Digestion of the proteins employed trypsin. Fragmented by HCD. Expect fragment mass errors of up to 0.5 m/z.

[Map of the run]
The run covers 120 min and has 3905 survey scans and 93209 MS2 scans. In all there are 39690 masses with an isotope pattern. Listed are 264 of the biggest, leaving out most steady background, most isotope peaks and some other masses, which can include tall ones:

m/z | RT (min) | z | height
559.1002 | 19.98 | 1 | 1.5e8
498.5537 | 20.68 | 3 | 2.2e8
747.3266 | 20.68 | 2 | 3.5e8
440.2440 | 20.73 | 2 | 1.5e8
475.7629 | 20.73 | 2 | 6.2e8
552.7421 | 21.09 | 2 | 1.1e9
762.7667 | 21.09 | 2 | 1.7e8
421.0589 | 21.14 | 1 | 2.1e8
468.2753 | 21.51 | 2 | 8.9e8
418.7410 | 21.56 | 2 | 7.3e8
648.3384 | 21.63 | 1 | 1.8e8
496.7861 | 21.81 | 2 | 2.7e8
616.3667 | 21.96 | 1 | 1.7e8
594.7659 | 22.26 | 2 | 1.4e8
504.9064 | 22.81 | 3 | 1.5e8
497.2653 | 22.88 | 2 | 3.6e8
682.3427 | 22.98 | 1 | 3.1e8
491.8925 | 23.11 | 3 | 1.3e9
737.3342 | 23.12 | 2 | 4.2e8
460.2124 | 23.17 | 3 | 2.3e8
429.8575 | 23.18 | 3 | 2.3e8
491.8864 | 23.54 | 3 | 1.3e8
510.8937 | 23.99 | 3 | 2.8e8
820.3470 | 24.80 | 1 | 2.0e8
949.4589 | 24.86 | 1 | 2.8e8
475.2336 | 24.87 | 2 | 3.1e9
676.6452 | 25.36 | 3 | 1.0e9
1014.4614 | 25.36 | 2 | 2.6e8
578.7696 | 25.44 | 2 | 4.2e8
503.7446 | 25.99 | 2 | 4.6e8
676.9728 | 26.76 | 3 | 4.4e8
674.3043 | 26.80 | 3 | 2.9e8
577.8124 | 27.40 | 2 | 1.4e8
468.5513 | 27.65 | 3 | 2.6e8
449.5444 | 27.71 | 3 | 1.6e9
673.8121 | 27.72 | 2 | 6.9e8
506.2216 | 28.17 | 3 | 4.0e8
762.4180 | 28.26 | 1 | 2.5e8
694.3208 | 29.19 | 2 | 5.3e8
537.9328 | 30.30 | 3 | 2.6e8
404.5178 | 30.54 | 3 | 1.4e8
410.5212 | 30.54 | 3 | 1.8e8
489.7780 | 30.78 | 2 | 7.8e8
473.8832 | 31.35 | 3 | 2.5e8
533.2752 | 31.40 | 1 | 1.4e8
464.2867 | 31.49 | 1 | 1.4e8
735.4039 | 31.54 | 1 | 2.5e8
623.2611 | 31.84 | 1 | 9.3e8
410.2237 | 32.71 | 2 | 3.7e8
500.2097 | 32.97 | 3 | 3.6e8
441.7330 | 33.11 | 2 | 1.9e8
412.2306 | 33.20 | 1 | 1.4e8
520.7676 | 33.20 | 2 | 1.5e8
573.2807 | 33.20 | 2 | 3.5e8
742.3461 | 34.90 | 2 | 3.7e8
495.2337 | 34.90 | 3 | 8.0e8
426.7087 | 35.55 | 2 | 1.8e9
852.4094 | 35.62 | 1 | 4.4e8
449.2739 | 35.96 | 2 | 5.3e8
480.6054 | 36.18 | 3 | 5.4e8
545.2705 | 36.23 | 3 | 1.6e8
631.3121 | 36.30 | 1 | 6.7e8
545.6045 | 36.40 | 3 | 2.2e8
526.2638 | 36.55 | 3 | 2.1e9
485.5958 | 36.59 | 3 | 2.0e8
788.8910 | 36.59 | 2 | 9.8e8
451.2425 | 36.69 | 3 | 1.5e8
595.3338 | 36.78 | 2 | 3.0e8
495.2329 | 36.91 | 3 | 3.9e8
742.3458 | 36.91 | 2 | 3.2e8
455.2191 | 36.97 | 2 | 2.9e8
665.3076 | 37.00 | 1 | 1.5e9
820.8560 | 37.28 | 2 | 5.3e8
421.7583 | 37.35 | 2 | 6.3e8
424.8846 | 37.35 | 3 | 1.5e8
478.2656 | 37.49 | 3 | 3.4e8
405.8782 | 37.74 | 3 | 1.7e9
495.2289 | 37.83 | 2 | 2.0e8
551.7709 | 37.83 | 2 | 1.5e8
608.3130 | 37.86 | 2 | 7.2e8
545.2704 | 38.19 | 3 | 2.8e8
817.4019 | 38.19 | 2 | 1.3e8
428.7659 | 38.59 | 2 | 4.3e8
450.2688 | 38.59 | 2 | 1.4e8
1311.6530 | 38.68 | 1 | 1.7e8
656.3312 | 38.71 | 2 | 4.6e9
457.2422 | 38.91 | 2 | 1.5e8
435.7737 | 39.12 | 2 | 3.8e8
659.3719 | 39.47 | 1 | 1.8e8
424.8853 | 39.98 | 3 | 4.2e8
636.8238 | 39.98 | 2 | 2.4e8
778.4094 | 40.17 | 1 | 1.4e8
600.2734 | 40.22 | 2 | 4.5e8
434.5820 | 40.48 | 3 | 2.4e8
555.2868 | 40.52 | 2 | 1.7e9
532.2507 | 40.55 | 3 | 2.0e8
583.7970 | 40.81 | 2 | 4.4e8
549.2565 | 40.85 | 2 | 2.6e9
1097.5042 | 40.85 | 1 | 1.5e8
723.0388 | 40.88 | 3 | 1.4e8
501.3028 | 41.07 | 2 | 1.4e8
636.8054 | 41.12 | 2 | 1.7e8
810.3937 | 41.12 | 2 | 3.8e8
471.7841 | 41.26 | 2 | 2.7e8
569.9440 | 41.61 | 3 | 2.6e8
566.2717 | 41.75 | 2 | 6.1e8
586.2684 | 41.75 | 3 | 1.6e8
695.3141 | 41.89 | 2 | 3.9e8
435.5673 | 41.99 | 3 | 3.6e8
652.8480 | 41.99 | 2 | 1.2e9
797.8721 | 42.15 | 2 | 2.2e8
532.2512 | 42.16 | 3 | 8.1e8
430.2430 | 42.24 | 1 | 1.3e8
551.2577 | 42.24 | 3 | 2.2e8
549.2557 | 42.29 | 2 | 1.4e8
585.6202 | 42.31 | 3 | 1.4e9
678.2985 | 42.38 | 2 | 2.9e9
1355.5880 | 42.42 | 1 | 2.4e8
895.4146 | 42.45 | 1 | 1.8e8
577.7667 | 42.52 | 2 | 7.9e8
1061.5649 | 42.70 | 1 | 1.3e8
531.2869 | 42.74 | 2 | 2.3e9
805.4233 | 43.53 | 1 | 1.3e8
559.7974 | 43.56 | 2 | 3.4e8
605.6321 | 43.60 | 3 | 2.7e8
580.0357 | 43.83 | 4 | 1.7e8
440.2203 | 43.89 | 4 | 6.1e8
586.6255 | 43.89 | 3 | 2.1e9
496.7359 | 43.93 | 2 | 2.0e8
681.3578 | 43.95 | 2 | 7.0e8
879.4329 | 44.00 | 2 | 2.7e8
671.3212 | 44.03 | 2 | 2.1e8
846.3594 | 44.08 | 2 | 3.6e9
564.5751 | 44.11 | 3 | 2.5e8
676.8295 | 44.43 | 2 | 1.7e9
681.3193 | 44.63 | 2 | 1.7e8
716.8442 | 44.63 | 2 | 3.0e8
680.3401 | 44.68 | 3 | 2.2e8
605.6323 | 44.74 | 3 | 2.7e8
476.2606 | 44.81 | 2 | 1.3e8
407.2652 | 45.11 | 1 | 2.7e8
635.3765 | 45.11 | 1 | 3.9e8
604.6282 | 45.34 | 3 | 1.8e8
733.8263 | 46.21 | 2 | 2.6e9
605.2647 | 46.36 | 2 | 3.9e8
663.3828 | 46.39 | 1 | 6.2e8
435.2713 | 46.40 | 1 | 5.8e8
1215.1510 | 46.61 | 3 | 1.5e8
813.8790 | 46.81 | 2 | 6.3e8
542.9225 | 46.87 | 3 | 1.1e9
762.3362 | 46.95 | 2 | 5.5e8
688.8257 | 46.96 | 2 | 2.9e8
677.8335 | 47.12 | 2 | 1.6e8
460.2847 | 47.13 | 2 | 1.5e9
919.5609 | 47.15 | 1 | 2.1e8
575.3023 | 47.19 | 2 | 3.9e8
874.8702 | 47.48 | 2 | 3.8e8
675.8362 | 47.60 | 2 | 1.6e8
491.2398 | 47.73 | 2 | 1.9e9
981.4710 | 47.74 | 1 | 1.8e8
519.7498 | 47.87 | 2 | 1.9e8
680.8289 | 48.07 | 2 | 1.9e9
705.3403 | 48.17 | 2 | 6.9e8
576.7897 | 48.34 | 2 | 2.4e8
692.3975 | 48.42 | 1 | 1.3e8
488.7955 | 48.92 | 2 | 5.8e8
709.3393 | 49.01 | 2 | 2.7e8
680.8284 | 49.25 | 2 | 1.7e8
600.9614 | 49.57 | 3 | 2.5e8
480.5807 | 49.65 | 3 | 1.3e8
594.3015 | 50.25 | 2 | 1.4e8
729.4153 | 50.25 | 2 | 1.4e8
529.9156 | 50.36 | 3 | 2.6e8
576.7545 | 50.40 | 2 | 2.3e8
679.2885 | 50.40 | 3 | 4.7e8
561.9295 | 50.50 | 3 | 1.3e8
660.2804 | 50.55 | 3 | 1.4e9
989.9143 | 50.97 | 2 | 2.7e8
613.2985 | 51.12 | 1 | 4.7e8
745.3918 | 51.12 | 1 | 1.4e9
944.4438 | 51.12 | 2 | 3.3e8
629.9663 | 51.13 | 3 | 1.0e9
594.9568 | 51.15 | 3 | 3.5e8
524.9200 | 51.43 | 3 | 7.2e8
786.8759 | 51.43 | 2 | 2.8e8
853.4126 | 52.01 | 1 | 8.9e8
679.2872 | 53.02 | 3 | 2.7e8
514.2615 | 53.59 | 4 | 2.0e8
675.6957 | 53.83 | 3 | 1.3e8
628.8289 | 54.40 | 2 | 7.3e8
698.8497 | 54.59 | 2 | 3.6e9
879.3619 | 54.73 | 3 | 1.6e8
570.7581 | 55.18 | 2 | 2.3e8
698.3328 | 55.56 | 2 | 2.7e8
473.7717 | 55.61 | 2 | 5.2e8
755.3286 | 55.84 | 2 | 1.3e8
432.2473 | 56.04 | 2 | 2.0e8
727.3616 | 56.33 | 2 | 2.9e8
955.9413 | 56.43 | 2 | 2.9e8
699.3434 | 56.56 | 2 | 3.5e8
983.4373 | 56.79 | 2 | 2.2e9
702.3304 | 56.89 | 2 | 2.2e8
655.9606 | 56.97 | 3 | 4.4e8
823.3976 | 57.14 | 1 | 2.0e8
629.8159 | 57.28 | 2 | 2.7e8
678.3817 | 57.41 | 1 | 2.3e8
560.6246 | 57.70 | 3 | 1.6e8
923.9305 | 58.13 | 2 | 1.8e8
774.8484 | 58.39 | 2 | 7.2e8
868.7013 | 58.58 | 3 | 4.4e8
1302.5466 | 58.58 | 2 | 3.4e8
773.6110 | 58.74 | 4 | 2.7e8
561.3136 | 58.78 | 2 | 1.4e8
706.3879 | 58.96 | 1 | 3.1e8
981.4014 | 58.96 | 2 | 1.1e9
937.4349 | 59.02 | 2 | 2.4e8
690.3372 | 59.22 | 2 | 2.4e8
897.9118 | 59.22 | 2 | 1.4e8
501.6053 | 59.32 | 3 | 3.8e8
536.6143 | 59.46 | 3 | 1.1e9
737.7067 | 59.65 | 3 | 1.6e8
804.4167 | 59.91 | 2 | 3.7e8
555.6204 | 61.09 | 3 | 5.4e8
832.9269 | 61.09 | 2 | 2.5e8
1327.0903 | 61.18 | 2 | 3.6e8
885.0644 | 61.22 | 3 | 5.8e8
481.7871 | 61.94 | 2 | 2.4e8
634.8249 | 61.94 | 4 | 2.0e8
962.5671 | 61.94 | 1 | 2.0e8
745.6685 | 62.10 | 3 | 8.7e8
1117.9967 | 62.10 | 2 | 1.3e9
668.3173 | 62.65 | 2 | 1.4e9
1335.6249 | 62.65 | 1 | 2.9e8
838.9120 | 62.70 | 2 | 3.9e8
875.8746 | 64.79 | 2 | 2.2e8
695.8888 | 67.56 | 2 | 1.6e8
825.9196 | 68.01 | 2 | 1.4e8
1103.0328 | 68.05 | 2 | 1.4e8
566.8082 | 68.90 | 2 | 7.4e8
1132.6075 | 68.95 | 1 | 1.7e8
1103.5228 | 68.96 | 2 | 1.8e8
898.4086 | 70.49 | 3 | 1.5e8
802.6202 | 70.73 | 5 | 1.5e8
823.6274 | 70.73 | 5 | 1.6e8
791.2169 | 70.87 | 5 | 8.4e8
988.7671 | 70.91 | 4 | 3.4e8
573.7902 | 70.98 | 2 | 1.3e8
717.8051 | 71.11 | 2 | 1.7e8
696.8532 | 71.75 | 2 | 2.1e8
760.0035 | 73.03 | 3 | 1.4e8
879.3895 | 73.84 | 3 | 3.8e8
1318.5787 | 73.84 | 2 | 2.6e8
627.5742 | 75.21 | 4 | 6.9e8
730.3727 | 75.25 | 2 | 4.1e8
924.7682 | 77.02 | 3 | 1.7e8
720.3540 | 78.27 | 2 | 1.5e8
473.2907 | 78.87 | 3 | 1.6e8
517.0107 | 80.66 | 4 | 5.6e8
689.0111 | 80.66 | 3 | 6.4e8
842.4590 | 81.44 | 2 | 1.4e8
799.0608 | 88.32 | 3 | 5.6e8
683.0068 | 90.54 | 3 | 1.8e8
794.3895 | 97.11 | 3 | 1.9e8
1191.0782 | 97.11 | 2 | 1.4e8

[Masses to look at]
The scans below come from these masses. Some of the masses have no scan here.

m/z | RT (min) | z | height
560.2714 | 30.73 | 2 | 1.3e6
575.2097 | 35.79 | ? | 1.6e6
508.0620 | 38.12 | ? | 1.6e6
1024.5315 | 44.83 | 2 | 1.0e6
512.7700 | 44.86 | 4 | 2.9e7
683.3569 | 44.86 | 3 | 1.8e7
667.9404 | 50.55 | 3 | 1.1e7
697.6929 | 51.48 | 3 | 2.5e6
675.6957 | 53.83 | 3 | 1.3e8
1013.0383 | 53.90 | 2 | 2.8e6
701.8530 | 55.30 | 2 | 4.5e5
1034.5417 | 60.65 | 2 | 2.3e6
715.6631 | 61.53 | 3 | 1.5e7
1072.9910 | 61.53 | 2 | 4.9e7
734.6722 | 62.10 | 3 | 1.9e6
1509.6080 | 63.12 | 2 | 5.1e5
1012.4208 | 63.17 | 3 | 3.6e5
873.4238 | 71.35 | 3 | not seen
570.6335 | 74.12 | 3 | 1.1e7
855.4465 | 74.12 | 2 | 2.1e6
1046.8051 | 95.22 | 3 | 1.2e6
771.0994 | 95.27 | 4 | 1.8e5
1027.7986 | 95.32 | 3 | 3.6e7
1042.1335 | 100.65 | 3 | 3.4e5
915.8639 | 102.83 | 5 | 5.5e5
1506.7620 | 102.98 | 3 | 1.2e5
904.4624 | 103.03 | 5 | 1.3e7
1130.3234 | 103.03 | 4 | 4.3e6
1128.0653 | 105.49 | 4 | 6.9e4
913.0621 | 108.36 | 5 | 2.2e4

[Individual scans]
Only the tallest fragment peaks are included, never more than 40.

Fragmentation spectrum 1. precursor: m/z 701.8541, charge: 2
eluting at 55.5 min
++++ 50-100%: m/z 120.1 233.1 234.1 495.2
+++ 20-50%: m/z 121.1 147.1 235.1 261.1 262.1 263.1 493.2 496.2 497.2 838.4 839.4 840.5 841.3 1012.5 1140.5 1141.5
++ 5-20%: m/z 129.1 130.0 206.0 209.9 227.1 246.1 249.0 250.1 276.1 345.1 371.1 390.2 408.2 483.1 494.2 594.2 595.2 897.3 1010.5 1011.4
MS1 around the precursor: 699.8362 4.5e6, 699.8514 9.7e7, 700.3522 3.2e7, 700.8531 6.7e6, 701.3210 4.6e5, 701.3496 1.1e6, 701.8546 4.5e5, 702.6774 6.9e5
Peak labels: none
Top hit: no reliable match

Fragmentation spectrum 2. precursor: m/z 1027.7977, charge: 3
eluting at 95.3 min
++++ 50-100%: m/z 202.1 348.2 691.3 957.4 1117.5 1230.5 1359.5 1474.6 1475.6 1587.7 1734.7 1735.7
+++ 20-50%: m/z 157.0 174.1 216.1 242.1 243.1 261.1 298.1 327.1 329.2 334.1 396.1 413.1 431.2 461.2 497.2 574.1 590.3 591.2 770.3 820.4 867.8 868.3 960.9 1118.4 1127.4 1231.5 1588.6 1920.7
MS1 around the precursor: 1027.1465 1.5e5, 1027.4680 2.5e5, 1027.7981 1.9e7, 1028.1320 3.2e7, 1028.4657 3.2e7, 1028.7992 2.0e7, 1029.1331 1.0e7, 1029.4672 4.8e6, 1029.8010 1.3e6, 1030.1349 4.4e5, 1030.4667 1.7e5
Peak labels:
m/z 1117.5: y9
m/z 1474.6: y12
m/z 1734.7: y14
m/z 1230.5: y10
m/z 957.4: y8
m/z 348.2: y3
m/z 202.1: b2
m/z 691.3: y6
m/z 1587.7: y13
m/z 1735.7: y14 13C
m/z 1359.5: y11
m/z 1475.6: y12 13C
m/z 261.1: y2
m/z 820.4: y7
m/z 216.1: b5^2+
m/z 461.2: y4
m/z 174.1: a2
m/z 960.9: y16^2+
m/z 867.8: y14^2+
m/z 243.1: y2-18
m/z 574.1: b6-17
m/z 1118.4: y9 13C
m/z 1588.6: y13 13C
m/z 1231.5: y10 13C
m/z 590.3: y5
m/z 431.2: b5
m/z 1920.7: y16
m/z 413.1: b5-18
Top hit: NSGDGC[+57.0215]LESQLSVFLDEIC[+57.0215]HETELSNK
Reliability: 99%
Other candidates: n/a

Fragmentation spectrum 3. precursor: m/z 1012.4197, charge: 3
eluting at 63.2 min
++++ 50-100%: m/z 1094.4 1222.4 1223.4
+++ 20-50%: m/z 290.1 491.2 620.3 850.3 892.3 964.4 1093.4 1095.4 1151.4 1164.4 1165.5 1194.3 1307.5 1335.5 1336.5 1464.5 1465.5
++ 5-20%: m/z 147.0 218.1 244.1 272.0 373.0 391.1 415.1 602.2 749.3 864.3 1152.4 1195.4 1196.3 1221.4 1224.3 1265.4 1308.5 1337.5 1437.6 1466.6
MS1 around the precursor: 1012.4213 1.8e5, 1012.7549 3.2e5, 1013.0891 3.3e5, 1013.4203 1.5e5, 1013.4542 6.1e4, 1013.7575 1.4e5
Peak labels:
m/z 1222.4: b11-17
m/z 1094.4: b9-17
m/z 1223.4: b11-17 13C
m/z 1335.5: b12-17
m/z 1336.5: b12-17 13C
m/z 1093.4: y9
m/z 1151.4: b10-17
m/z 1095.4: b9-17 13C
m/z 892.3: b7-17
m/z 964.4: y8
m/z 491.2: y4
m/z 620.3: y5
m/z 850.3: y7
m/z 1164.4: y10
m/z 1265.4: y11
m/z 1152.4: b10-17 13C
m/z 218.1: y2
m/z 602.2: y5-18
m/z 1221.4: b11-18
m/z 749.3: y6
m/z 147.0: y1
m/z 415.1: b3-17
Top hit: C[+57.0215]DRWSGFSDGAIEC[+57.0215]ETAENTEEC[+57.0215]IAK
Reliability: 90%
Other candidates: n/a

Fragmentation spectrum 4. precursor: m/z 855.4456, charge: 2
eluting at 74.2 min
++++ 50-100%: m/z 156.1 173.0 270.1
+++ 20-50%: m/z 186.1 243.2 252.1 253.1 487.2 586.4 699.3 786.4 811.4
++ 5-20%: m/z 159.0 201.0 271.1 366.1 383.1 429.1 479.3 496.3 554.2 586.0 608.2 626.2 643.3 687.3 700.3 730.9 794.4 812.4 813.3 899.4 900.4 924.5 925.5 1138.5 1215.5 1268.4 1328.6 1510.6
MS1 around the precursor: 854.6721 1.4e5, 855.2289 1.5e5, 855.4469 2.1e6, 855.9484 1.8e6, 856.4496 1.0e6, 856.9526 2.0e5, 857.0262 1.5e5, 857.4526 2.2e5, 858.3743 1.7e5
Peak labels:
m/z 156.1: y1
m/z 173.0: a2
m/z 270.1: y2
m/z 253.1: y2-17
m/z 811.4: y6
m/z 252.1: y2-18
m/z 786.4: b8
m/z 899.4: b9
m/z 383.1: y3
m/z 794.4: y6-17
m/z 687.3: b7
m/z 496.3: y4
m/z 366.1: y3-17
m/z 554.2: b6-18
m/z 159.0: imm(W)
m/z 924.5: y7
m/z 1138.5: y9
m/z 201.0: b2
m/z 608.2: y5-17
m/z 479.3: y4-17
Top hit: TVGGKEDVIWELLNH
Reliability: 99%
Other candidates: n/a

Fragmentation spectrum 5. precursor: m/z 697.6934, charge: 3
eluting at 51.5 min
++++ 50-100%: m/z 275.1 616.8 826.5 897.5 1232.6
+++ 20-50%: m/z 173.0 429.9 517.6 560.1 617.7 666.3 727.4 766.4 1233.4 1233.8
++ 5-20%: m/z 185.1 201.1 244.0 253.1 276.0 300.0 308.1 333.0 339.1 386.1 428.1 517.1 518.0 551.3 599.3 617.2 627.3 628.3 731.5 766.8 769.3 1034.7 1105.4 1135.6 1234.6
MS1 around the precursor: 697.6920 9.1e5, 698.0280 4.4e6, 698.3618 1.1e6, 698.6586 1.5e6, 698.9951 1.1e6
Peak labels:
m/z 1232.6: y11
m/z 897.5: y8
m/z 616.8: y11^2+
m/z 826.5: y7
m/z 173.0: b1
m/z 666.3: y12^2+
m/z 1233.4: y11 13C
m/z 727.4: y6
m/z 560.1: b4
m/z 517.6: y9^2+
m/z 766.4: y14^2+
m/z 333.0: b2
m/z 1135.6: y10
m/z 628.3: y5
Top hit: [+43.0058]-EC[+57.0215]NLAEVPTHAVVVRPEK
Reliability: 90%
Other candidates: n/a

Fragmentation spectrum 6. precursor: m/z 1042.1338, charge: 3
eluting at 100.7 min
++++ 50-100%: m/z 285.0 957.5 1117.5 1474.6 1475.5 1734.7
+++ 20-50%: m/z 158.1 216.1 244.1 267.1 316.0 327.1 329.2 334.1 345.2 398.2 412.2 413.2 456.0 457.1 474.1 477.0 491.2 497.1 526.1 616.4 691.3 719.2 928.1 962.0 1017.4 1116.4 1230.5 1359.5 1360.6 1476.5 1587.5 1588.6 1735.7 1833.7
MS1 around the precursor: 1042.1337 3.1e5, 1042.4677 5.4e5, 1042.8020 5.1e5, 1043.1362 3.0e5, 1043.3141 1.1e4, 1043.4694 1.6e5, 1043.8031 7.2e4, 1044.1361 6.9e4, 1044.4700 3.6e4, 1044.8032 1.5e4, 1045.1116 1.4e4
Peak labels:
m/z 1117.5: y9
m/z 1474.6: y12
m/z 1734.7: y14
m/z 957.5: y8
m/z 691.3: y6
m/z 1359.5: y11
m/z 474.1: b5
m/z 1735.7: y14 13C
m/z 158.1: b1
m/z 1833.7: y15
m/z 1360.6: y11 13C
m/z 1230.5: y10
m/z 244.1: y2-17
m/z 719.2: a7
m/z 1017.4: y17^2+
Top hit: [+43.0058]-NSGDGC[+57.0215]LESQLSVFLDEIC[+57.0215]HETELSNK
Reliability: 35%
Other candidates: n/a

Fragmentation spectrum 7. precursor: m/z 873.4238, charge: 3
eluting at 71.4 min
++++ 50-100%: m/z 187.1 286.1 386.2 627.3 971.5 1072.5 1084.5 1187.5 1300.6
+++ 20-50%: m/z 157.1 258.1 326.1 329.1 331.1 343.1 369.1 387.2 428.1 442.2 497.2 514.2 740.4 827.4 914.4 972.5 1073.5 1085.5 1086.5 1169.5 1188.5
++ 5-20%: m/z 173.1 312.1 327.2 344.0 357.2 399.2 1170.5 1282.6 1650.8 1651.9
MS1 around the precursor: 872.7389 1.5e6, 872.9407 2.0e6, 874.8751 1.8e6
Peak labels:
m/z 1187.5: y12
m/z 971.5: y10
m/z 386.2: y4
m/z 1072.5: y11
m/z 627.3: y6
m/z 1300.6: y13
m/z 187.1: b2
m/z 286.1: b3
m/z 827.4: y8
m/z 914.4: y9
m/z 1188.5: y12 13C
m/z 514.2: y5
m/z 740.4: y7
m/z 972.5: y10 13C
m/z 258.1: a3
m/z 329.1: y3
m/z 497.2: y5-17
m/z 157.1: y1-18
m/z 1073.5: y11 13C
m/z 1169.5: y12-18
m/z 442.2: a5
m/z 369.1: y4-17
m/z 387.2: y4 13C
m/z 399.2: b4
m/z 312.1: y3-17
m/z 1282.6: y13-18
Top hit: GEVIAC[+57.0215]ADGC[+57.0215]TALLDTGSSLIQGPGR
Reliability: 99%
Other candidates: n/a

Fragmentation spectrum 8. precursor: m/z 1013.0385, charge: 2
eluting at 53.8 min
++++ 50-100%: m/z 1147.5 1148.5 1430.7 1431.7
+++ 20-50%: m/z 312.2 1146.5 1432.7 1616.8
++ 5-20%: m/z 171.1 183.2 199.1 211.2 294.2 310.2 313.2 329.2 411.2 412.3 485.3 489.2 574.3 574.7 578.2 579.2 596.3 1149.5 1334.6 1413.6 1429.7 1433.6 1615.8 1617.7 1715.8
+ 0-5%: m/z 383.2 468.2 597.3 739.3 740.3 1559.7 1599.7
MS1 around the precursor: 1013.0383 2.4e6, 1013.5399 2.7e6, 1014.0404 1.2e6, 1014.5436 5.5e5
Peak labels:
m/z 1146.5: y11
m/z 312.2: b3
m/z 1429.7: y14
m/z 411.2: b4
m/z 199.1: b2
m/z 329.2: y3
m/z 574.3: y11^2+
m/z 596.3: b6
m/z 578.2: b6-18
m/z 489.2: y4
m/z 171.1: a2
m/z 294.2: b3-18
m/z 383.2: a4
m/z 739.3: y6
m/z 468.2: b5
Top hit: TPIVGQPSVPGGPVHLC[+57.0215]PGR
Reliability: 90%
Other candidates: n/a

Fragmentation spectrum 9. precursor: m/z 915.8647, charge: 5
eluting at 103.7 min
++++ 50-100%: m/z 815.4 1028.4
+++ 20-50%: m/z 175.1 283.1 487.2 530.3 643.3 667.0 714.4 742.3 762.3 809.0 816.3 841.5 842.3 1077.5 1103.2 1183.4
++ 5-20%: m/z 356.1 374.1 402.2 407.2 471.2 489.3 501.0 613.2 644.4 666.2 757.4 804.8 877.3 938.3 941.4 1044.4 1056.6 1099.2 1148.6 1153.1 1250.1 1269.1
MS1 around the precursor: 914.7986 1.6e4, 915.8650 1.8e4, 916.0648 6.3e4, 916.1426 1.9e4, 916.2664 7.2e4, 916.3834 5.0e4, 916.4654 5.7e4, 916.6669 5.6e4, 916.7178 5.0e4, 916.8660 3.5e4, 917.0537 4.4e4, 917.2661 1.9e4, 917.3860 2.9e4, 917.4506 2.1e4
Peak labels:
m/z 1028.4: y8
m/z 742.3: b6
m/z 841.5: b7
m/z 530.3: y4
m/z 1183.4: y19^2+ or b30^3+
m/z 175.1: y1
m/z 938.3: b8
Top hit: [+57.0215]-LHTDAFVPGQPFELQFLVLENEYQVFVNSKPIC[+57.0215]QFAHR
Reliability: 15%
Other candidates: LH[+57.0215]TDAFVPGQPFELQFLVLENEYQVFVNSKPIC[+57.0215]QFAHR, probability 15%
Same sequence; the site is what is uncertain.

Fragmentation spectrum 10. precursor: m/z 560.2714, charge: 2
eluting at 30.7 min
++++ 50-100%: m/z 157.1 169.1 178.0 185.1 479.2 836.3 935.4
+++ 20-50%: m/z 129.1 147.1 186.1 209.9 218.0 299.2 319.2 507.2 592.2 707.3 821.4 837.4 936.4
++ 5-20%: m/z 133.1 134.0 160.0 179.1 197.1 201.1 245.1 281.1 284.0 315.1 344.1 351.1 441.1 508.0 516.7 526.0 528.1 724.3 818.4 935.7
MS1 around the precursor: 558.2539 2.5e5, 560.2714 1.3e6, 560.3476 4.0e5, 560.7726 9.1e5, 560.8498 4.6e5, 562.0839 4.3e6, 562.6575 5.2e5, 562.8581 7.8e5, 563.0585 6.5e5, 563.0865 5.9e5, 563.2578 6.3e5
Peak labels:
m/z 836.3: y7
m/z 157.1: a2
m/z 935.4: y8
m/z 479.2: y4
m/z 185.1: b2
m/z 707.3: y6
m/z 129.1: y1-18
m/z 592.2: y5
m/z 837.4: y7 13C
m/z 319.2: y3
m/z 147.1: y1
m/z 218.0: y2
m/z 818.4: y7-18
m/z 516.7: y9^2+
m/z 284.0: b3
m/z 528.1: b5
m/z 201.1: y2-17
Top hit: SPVEDIC[+57.0215]TAK
Reliability: 99%
Other candidates: n/a

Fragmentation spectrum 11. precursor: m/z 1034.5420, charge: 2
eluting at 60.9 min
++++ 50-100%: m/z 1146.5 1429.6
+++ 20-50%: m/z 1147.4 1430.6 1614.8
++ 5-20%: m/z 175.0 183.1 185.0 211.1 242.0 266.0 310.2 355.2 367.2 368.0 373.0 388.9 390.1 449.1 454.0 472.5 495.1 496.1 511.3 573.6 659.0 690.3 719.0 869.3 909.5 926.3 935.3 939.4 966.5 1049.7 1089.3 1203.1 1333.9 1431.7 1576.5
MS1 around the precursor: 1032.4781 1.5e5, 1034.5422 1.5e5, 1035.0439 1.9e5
Peak labels:
m/z 1146.5: y11
m/z 1429.6: y14
m/z 1147.4: y11 13C
m/z 1430.6: y14 13C
m/z 1614.8: y16
m/z 355.2: b3
m/z 454.0: b4
m/z 242.0: b2
m/z 935.3: y8
m/z 511.3: b5
m/z 175.0: y1
Top hit: [+43.0058]-TPIVGQPSVPGGPVHLC[+57.0215]PGR
Reliability: 40%
Other candidates: n/a

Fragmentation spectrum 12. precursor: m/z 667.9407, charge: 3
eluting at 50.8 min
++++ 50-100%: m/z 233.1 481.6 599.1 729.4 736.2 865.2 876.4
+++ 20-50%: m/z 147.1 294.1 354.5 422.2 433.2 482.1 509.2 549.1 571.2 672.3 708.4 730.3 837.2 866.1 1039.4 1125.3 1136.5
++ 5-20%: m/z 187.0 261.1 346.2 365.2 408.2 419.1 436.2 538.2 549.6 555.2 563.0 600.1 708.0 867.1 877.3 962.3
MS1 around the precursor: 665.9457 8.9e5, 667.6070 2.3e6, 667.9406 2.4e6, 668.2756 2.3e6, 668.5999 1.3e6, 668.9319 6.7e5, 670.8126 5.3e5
Peak labels:
m/z 729.4: y7
m/z 876.4: y8
m/z 294.1: y2
m/z 482.1: b8^2+
m/z 509.2: y5
m/z 147.1: y1
m/z 1039.4: y9
m/z 1136.5: y10
m/z 422.2: y4
m/z 672.3: y6
m/z 730.3: y7 13C
m/z 365.2: y3
m/z 877.3: y8 13C
Top hit: [+43.0058]-C[+57.0215]AC[+57.0215]SSQEPYFGYSGAFK
Reliability: 40%
Other candidates: n/a

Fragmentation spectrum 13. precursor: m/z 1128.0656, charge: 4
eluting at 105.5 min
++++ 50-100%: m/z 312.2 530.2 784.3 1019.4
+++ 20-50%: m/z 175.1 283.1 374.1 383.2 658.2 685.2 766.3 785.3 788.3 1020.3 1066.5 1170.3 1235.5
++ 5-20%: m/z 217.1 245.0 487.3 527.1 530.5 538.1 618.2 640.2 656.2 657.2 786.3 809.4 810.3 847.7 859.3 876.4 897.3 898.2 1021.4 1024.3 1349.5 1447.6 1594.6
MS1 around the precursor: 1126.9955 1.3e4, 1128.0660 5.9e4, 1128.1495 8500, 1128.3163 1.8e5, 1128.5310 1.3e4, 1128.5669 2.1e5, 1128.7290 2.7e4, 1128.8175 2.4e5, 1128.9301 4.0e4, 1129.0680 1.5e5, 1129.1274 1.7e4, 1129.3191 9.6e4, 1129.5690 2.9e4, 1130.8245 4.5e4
Peak labels:
m/z 784.3: b7
m/z 1019.4: y8
m/z 312.2: y2
m/z 530.2: y4
m/z 1020.3: y8 13C
m/z 785.3: b7 13C
m/z 685.2: b6
m/z 658.2: y5
m/z 175.1: y1
m/z 383.2: y3
m/z 1235.5: y20^2+
m/z 1066.5: b10
m/z 766.3: b7-18
m/z 809.4: y6
m/z 656.2: b12^2+
m/z 640.2: y5-18
m/z 1447.6: y12
m/z 538.1: b5
m/z 847.7: y14^2+
m/z 1024.3: y25^3+
Top hit: LHTDAFVPGQPFELQFLVLENEYQVFVNSKPIC[+47.9847]QFAHR
Reliability: 90%
Other candidates: n/a

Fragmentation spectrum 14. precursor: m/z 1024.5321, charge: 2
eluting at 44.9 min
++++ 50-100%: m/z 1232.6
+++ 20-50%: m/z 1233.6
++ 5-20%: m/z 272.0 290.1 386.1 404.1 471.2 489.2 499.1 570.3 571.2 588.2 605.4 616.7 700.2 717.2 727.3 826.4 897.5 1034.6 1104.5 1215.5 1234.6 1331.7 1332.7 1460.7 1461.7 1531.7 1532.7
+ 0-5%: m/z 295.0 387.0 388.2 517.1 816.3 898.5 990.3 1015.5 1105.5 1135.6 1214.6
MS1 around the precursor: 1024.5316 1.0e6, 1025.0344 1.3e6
Relative to scan 5, this peptide measures about 43.01 Da lighter. Recurring here: that scan's y6, y7, y8, y10, y11 and y11^2+. Shifted by that mass: scan 5's b2 to 290.1, b4 to 517.1.
Peak labels:
m/z 1232.6: y11
m/z 1233.6: y11 13C
m/z 1331.7: y12
m/z 1531.7: y14
m/z 1460.7: y13
m/z 386.1: b3-18
m/z 897.5: y8
m/z 1332.7: y12 13C
m/z 404.1: b3
m/z 499.1: b4-18
m/z 290.1: b2
m/z 588.2: b5
m/z 717.2: b6
m/z 1034.6: y9
m/z 1532.7: y14 13C
m/z 1461.7: y13 13C
m/z 727.3: y6
m/z 616.7: y11^2+
m/z 571.2: b5-17
m/z 1215.5: y11-17
m/z 700.2: b6-17
m/z 272.0: b2-18
m/z 570.3: b5-18
m/z 826.4: y7
m/z 489.2: a4
m/z 1135.6: y10
m/z 898.5: y8 13C
m/z 517.1: b4
m/z 1015.5: p-18^2+
m/z 1214.6: y11-18
m/z 816.3: b7
Top hit: EC[+57.0215]NLAEVPTHAVVVRPEK
Reliability: 99%
Other candidates: n/a

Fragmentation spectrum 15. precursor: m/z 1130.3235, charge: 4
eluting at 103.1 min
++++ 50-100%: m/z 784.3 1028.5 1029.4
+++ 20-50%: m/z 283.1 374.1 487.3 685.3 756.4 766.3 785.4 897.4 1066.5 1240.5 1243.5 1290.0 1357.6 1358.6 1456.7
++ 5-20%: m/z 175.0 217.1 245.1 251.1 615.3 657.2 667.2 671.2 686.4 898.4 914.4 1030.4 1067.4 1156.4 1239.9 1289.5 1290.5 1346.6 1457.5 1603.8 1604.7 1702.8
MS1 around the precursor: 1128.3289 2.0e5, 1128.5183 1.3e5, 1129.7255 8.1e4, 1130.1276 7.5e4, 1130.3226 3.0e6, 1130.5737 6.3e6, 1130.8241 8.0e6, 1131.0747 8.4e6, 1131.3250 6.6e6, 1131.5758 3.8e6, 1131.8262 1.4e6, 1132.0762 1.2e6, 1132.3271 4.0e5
Compared with scan 13, the neutral mass is about 9.03 Da heavier. Shared peaks include that scan's b6, b7, b10 and y1. Shifted by that mass, divided by the ion's charge: scan 13's y8 to 1028.5, y12 to 1456.7, y20^2+ to 1240.5.
Peak labels:
m/z 1028.5: y8
m/z 784.3: b7
m/z 1029.4: y8 13C
m/z 785.4: b7 13C
m/z 685.3: b6
m/z 1357.6: y11
m/z 1290.0: y21^2+
m/z 1358.6: y11 13C
m/z 1240.5: y20^2+
m/z 766.3: b7-18
m/z 1456.7: y12
m/z 1066.5: b10
m/z 756.4: a7
m/z 1243.5: y10
m/z 1457.5: y12 13C
m/z 1604.7: y26^2+
m/z 1603.8: y13
m/z 657.2: a6
m/z 1156.4: y9
m/z 251.1: b2
m/z 175.0: y1
m/z 667.2: b6-18
m/z 1067.4: b10 13C
m/z 914.4: y7-17 or b16^2+
m/z 686.4: b6 13C
m/z 1702.8: y14
m/z 1346.6: y22^2+
Top hit: LHTDAFVPGQPFELQFLVLENEYQVFVNSKPIC[+57.0215]QFAHR
Reliability: 90%
Other candidates: n/a

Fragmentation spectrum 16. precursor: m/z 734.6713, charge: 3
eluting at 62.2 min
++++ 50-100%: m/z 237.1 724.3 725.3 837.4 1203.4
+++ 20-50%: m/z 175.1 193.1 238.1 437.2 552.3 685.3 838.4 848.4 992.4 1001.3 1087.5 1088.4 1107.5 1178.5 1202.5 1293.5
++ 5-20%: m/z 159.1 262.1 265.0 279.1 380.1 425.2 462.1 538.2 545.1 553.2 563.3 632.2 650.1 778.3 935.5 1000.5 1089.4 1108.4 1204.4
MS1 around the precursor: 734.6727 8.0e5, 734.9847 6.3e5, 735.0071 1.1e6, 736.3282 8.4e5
Peak labels:
m/z 992.4: y8
m/z 1107.5: y9
m/z 685.3: y5
m/z 175.1: y1
m/z 193.1: a1
m/z 848.4: y6
m/z 1293.5: y11
m/z 1178.5: y10
m/z 425.2: y3
m/z 538.2: y4
m/z 262.1: y2
m/z 563.3: b5-18
m/z 778.3: b7-18
m/z 462.1: b4-18
m/z 1108.4: y9 13C
m/z 935.5: y7
Top hit: [+57.0215]-YGTTTSQLDADGSYFLYSR
Reliability: 55%
Other candidates: n/a

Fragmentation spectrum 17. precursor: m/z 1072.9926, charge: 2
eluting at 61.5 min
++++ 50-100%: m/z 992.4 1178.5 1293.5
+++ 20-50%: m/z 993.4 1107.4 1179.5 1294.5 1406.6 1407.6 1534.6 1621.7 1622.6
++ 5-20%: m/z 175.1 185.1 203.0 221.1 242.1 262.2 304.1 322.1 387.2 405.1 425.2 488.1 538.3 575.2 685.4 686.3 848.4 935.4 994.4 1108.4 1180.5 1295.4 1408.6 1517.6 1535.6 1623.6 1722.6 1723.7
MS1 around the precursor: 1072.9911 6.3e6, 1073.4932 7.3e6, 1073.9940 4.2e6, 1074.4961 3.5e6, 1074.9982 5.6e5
Peak labels:
m/z 992.4: y8
m/z 1293.5: y11
m/z 1178.5: y10
m/z 1406.6: y12
m/z 993.4: y8 13C
m/z 1621.7: y14
m/z 1107.4: y9
m/z 1294.5: y11 13C
m/z 1407.6: y12 13C
m/z 1179.5: y10 13C
m/z 1534.6: y13
m/z 1622.6: y14 13C
m/z 425.2: y3
m/z 685.4: y5
m/z 175.1: y1
m/z 262.2: y2
m/z 1108.4: y9 13C
m/z 538.3: y4
m/z 1722.6: y15
m/z 848.4: y6
m/z 1517.6: y13-17
m/z 221.1: b2
m/z 304.1: b3-18
m/z 1535.6: y13 13C
m/z 322.1: b3
m/z 405.1: b4-18
m/z 1723.7: y15 13C
m/z 686.3: y5 13C
m/z 935.4: y7
m/z 203.0: b2-18
Top hit: YGTTTSQLDADGSYFLYSR
Reliability: 99%
Other candidates: n/a

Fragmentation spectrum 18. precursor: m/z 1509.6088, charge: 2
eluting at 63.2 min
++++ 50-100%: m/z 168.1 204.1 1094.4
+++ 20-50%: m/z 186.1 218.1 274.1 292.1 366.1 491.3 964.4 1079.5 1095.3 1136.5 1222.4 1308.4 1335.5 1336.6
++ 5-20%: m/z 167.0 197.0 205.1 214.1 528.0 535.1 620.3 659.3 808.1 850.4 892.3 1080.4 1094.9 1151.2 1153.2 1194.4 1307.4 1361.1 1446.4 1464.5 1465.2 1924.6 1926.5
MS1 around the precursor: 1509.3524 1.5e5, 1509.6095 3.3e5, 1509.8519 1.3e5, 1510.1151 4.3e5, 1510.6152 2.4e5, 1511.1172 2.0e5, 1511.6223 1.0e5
Peak labels:
m/z 1094.4: b9
m/z 1335.5: b12
m/z 218.1: y2
m/z 964.4: y8
m/z 1222.4: b11
m/z 491.3: y4
m/z 1336.6: b12 13C
m/z 1194.4: a11
m/z 1464.5: b13
m/z 620.3: y5
m/z 892.3: b7
m/z 1446.4: b13-18
m/z 1924.6: y17
m/z 1307.4: a12
m/z 850.4: y7
m/z 1151.2: b10
Top hit: C[+39.9949]DRWSGFSDGAIEC[+57.0215]ETAENTEEC[+57.0215]IAK
Reliability: 35%
Other candidates: n/a

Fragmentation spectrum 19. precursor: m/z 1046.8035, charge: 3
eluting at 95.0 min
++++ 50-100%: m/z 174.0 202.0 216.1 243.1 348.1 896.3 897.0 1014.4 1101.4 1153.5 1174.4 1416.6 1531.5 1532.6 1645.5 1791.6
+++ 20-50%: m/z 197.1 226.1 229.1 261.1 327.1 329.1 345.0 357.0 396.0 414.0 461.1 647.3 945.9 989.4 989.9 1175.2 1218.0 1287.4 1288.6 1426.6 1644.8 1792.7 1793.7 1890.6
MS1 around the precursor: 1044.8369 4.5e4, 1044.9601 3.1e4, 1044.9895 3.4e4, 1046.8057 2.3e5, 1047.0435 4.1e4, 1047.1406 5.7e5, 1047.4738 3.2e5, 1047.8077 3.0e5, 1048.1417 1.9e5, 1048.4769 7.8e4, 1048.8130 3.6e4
Relative to scan 2, the neutral mass is about 57.02 Da heavier. Shared peaks include scan 2's b2, y2, y3 and y4. Shifted by that mass: scan 2's y5 to 647.3, y8 to 1014.4, y9 to 1174.4, y10 to 1287.4, y11 to 1416.6.
Peak labels:
m/z 1531.5: y12
m/z 348.1: y3
m/z 1174.4: y9
m/z 202.0: b2
m/z 1416.6: y11
m/z 1153.5: y19^2+
m/z 1791.6: y14
m/z 1014.4: y8
m/z 1532.6: y12 13C
m/z 243.1: y2-18
m/z 896.3: y14^2+
m/z 174.0: a2
m/z 461.1: y4
m/z 1218.0: y20^2+
m/z 261.1: y2
m/z 1644.8: y13
m/z 1287.4: y10
m/z 989.4: y16^2+
m/z 945.9: y15^2+
m/z 1792.7: y14 13C
m/z 357.0: b4-17
m/z 1890.6: y15
m/z 414.0: b5-17
m/z 1175.2: y9 13C
m/z 647.3: y5
m/z 1288.6: y10 13C
Top hit: NSGDGC[+57.0215]LESQLSVFLDEIC[+57.0215]HETE[+57.0215]LSNK
Reliability: 60%
Other candidates: NSGDGC[+57.0215]LESQLSVFLDEIC[+57.0215]H[+57.0215]ETELSNK, probability 20%; NSGDGC[+57.0215]LESQLSVFLDEIC[+57.0215]HE[+57.0215]TELSNK, probability 10%
Same sequence; the site is what is uncertain.

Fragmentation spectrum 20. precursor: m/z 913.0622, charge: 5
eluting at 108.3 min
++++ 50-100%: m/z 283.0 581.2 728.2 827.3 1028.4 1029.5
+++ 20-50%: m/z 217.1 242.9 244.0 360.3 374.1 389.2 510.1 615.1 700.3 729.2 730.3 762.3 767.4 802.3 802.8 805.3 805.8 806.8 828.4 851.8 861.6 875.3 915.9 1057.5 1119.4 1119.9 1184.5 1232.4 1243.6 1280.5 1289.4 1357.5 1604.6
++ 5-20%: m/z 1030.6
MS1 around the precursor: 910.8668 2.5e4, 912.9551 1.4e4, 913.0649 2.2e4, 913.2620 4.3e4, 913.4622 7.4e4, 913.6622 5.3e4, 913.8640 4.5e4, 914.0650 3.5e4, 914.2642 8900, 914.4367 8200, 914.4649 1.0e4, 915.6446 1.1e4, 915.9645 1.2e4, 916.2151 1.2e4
Peak labels:
m/z 728.2: b6
m/z 1028.4: y8
m/z 827.3: b7
m/z 581.2: b5
m/z 1029.5: y8 13C
m/z 729.2: b6 13C
m/z 802.3: y13^2+
m/z 828.4: b7 13C
m/z 915.9: y15^2+
m/z 700.3: a6
m/z 510.1: b4
m/z 1119.4: y27^3+ or y18^2+
m/z 1243.6: y10
m/z 1289.4: y21^2+
m/z 1280.5: y21-18^2+
m/z 1604.6: y26^2+
m/z 851.8: y14^2+
Top hit: [+43.0058]-LHTDAFVPGQPFELQFLVLENEYQVFVNSKPIC[+57.0215]QFAHR
Reliability: 40%
Other candidates: n/a

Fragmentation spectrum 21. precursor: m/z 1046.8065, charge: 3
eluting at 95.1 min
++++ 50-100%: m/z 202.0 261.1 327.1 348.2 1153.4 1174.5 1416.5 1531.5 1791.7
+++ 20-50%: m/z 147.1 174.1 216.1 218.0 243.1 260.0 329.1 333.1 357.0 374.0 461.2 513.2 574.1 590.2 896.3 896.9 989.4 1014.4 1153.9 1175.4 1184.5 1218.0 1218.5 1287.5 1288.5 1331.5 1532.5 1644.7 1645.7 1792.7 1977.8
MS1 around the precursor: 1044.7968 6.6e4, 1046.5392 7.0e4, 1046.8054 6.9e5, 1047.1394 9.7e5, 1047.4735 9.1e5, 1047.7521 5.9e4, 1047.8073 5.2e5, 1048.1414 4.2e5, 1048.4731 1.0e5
Relative to scan 2, the neutral mass is about 57.03 Da heavier. The peaks in common include scan 2's b2, y2, y3, y4 and y5. Shifted by that mass: that scan's y8 to 1014.4, y9 to 1174.5, y10 to 1287.5, y11 to 1416.5, y12 to 1531.5.
Peak labels:
m/z 1791.7: y14
m/z 202.0: b2
m/z 348.2: y3
m/z 1531.5: y12
m/z 1174.5: y9
m/z 261.1: y2
m/z 1416.5: y11
m/z 1153.4: y19^2+
m/z 1792.7: y14 13C
m/z 989.4: y16^2+
m/z 896.3: y14^2+
m/z 461.2: y4
m/z 357.0: b4-17
m/z 1287.5: y10
m/z 1288.5: y10 13C
m/z 590.2: y5
m/z 1175.4: y9 13C
m/z 574.1: b6-17
m/z 1014.4: y8
m/z 243.1: y2-18
m/z 1218.0: y20^2+
m/z 1977.8: y16
m/z 374.0: b4
m/z 1644.7: y13
m/z 1532.5: y12 13C
m/z 147.1: y1
m/z 174.1: a2
m/z 1331.5: b23-17^2+
Top hit: NSGDGC[+57.0215]LESQLSVFLDEIC[+57.0215]H[+57.0215]ETELSNK
Reliability: 50%
Other candidates: NSGDGC[+57.0215]LESQLSVFLDEIC[+57.0215]HE[+57.0215]TELSNK, probability 20%
Same sequence; the site is what is uncertain.

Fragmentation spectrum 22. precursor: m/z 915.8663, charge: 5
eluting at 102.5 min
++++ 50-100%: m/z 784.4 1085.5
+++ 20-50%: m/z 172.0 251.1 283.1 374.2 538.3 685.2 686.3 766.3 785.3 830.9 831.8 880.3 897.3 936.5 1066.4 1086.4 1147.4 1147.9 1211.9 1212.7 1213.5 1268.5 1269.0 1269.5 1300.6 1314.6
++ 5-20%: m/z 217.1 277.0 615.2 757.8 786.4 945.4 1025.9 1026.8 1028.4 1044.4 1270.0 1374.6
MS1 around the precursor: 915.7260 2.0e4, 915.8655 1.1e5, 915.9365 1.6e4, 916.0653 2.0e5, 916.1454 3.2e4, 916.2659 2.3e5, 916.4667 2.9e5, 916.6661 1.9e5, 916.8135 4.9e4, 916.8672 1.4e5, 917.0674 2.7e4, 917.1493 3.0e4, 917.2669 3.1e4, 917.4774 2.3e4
Peak labels:
m/z 1085.5: y8
m/z 784.4: b7
m/z 1086.4: y8 13C
m/z 785.3: b7 13C
m/z 685.2: b6
m/z 1268.5: y20^2+
m/z 1147.9: y18^2+
m/z 830.9: y13^2+
m/z 880.3: y14^2+
m/z 1211.9: y19^2+
m/z 1300.6: y10
m/z 1066.4: b10
m/z 538.3: b5
m/z 766.3: b7-18
m/z 251.1: b2
m/z 1025.9: y16^2+
m/z 1374.6: y22^2+
Top hit: LHTDAFVPGQPFELQFLVLENEYQVFVNSKPIC[+57.0215]QFAH[+57.0215]R
Reliability: 30%
Other candidates: n/a

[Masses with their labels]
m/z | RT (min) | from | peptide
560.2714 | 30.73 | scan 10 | SPVEDIC[+57.0215]TAK
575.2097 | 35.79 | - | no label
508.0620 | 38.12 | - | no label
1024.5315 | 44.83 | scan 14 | EC[+57.0215]NLAEVPTHAVVVRPEK
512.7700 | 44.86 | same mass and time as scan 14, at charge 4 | EC[+57.0215]NLAEVPTHAVVVRPEK
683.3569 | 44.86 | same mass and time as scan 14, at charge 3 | EC[+57.0215]NLAEVPTHAVVVRPEK
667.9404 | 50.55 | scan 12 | [+43.0058]-C[+57.0215]AC[+57.0215]SSQEPYFGYSGAFK (only a guess)
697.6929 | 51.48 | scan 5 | [+43.0058]-EC[+57.0215]NLAEVPTHAVVVRPEK
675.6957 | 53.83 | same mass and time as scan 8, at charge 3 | TPIVGQPSVPGGPVHLC[+57.0215]PGR
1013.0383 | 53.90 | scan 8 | TPIVGQPSVPGGPVHLC[+57.0215]PGR
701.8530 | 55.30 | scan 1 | no label
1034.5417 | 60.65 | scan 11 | [+43.0058]-TPIVGQPSVPGGPVHLC[+57.0215]PGR (only a guess)
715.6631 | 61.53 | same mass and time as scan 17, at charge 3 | YGTTTSQLDADGSYFLYSR
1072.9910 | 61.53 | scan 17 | YGTTTSQLDADGSYFLYSR
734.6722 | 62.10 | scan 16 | [+57.0215]-YGTTTSQLDADGSYFLYSR (uncertain)
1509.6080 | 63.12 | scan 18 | C[+39.9949]DRWSGFSDGAIEC[+57.0215]ETAENTEEC[+57.0215]IAK (only a guess)
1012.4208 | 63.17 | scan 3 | C[+57.0215]DRWSGFSDGAIEC[+57.0215]ETAENTEEC[+57.0215]IAK
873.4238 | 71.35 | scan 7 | GEVIAC[+57.0215]ADGC[+57.0215]TALLDTGSSLIQGPGR
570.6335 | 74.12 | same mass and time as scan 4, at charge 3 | TVGGKEDVIWELLNH
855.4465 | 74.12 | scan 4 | TVGGKEDVIWELLNH
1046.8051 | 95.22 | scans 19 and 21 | NSGDGC[+57.0215]LESQLSVFLDEIC[+57.0215]HETE[+57.0215]LSNK (site uncertain)
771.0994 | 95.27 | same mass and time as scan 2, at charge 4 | NSGDGC[+57.0215]LESQLSVFLDEIC[+57.0215]HETELSNK
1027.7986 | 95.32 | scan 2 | NSGDGC[+57.0215]LESQLSVFLDEIC[+57.0215]HETELSNK
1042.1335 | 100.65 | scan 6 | [+43.0058]-NSGDGC[+57.0215]LESQLSVFLDEIC[+57.0215]HETELSNK (only a guess)
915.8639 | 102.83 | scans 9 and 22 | LHTDAFVPGQPFELQFLVLENEYQVFVNSKPIC[+57.0215]QFAH[+57.0215]R (only a guess)
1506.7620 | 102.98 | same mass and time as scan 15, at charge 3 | LHTDAFVPGQPFELQFLVLENEYQVFVNSKPIC[+57.0215]QFAHR
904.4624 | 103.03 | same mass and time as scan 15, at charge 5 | LHTDAFVPGQPFELQFLVLENEYQVFVNSKPIC[+57.0215]QFAHR
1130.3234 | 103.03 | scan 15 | LHTDAFVPGQPFELQFLVLENEYQVFVNSKPIC[+57.0215]QFAHR
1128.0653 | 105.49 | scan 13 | LHTDAFVPGQPFELQFLVLENEYQVFVNSKPIC[+47.9847]QFAHR
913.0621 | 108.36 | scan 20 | [+43.0058]-LHTDAFVPGQPFELQFLVLENEYQVFVNSKPIC[+57.0215]QFAHR (only a guess)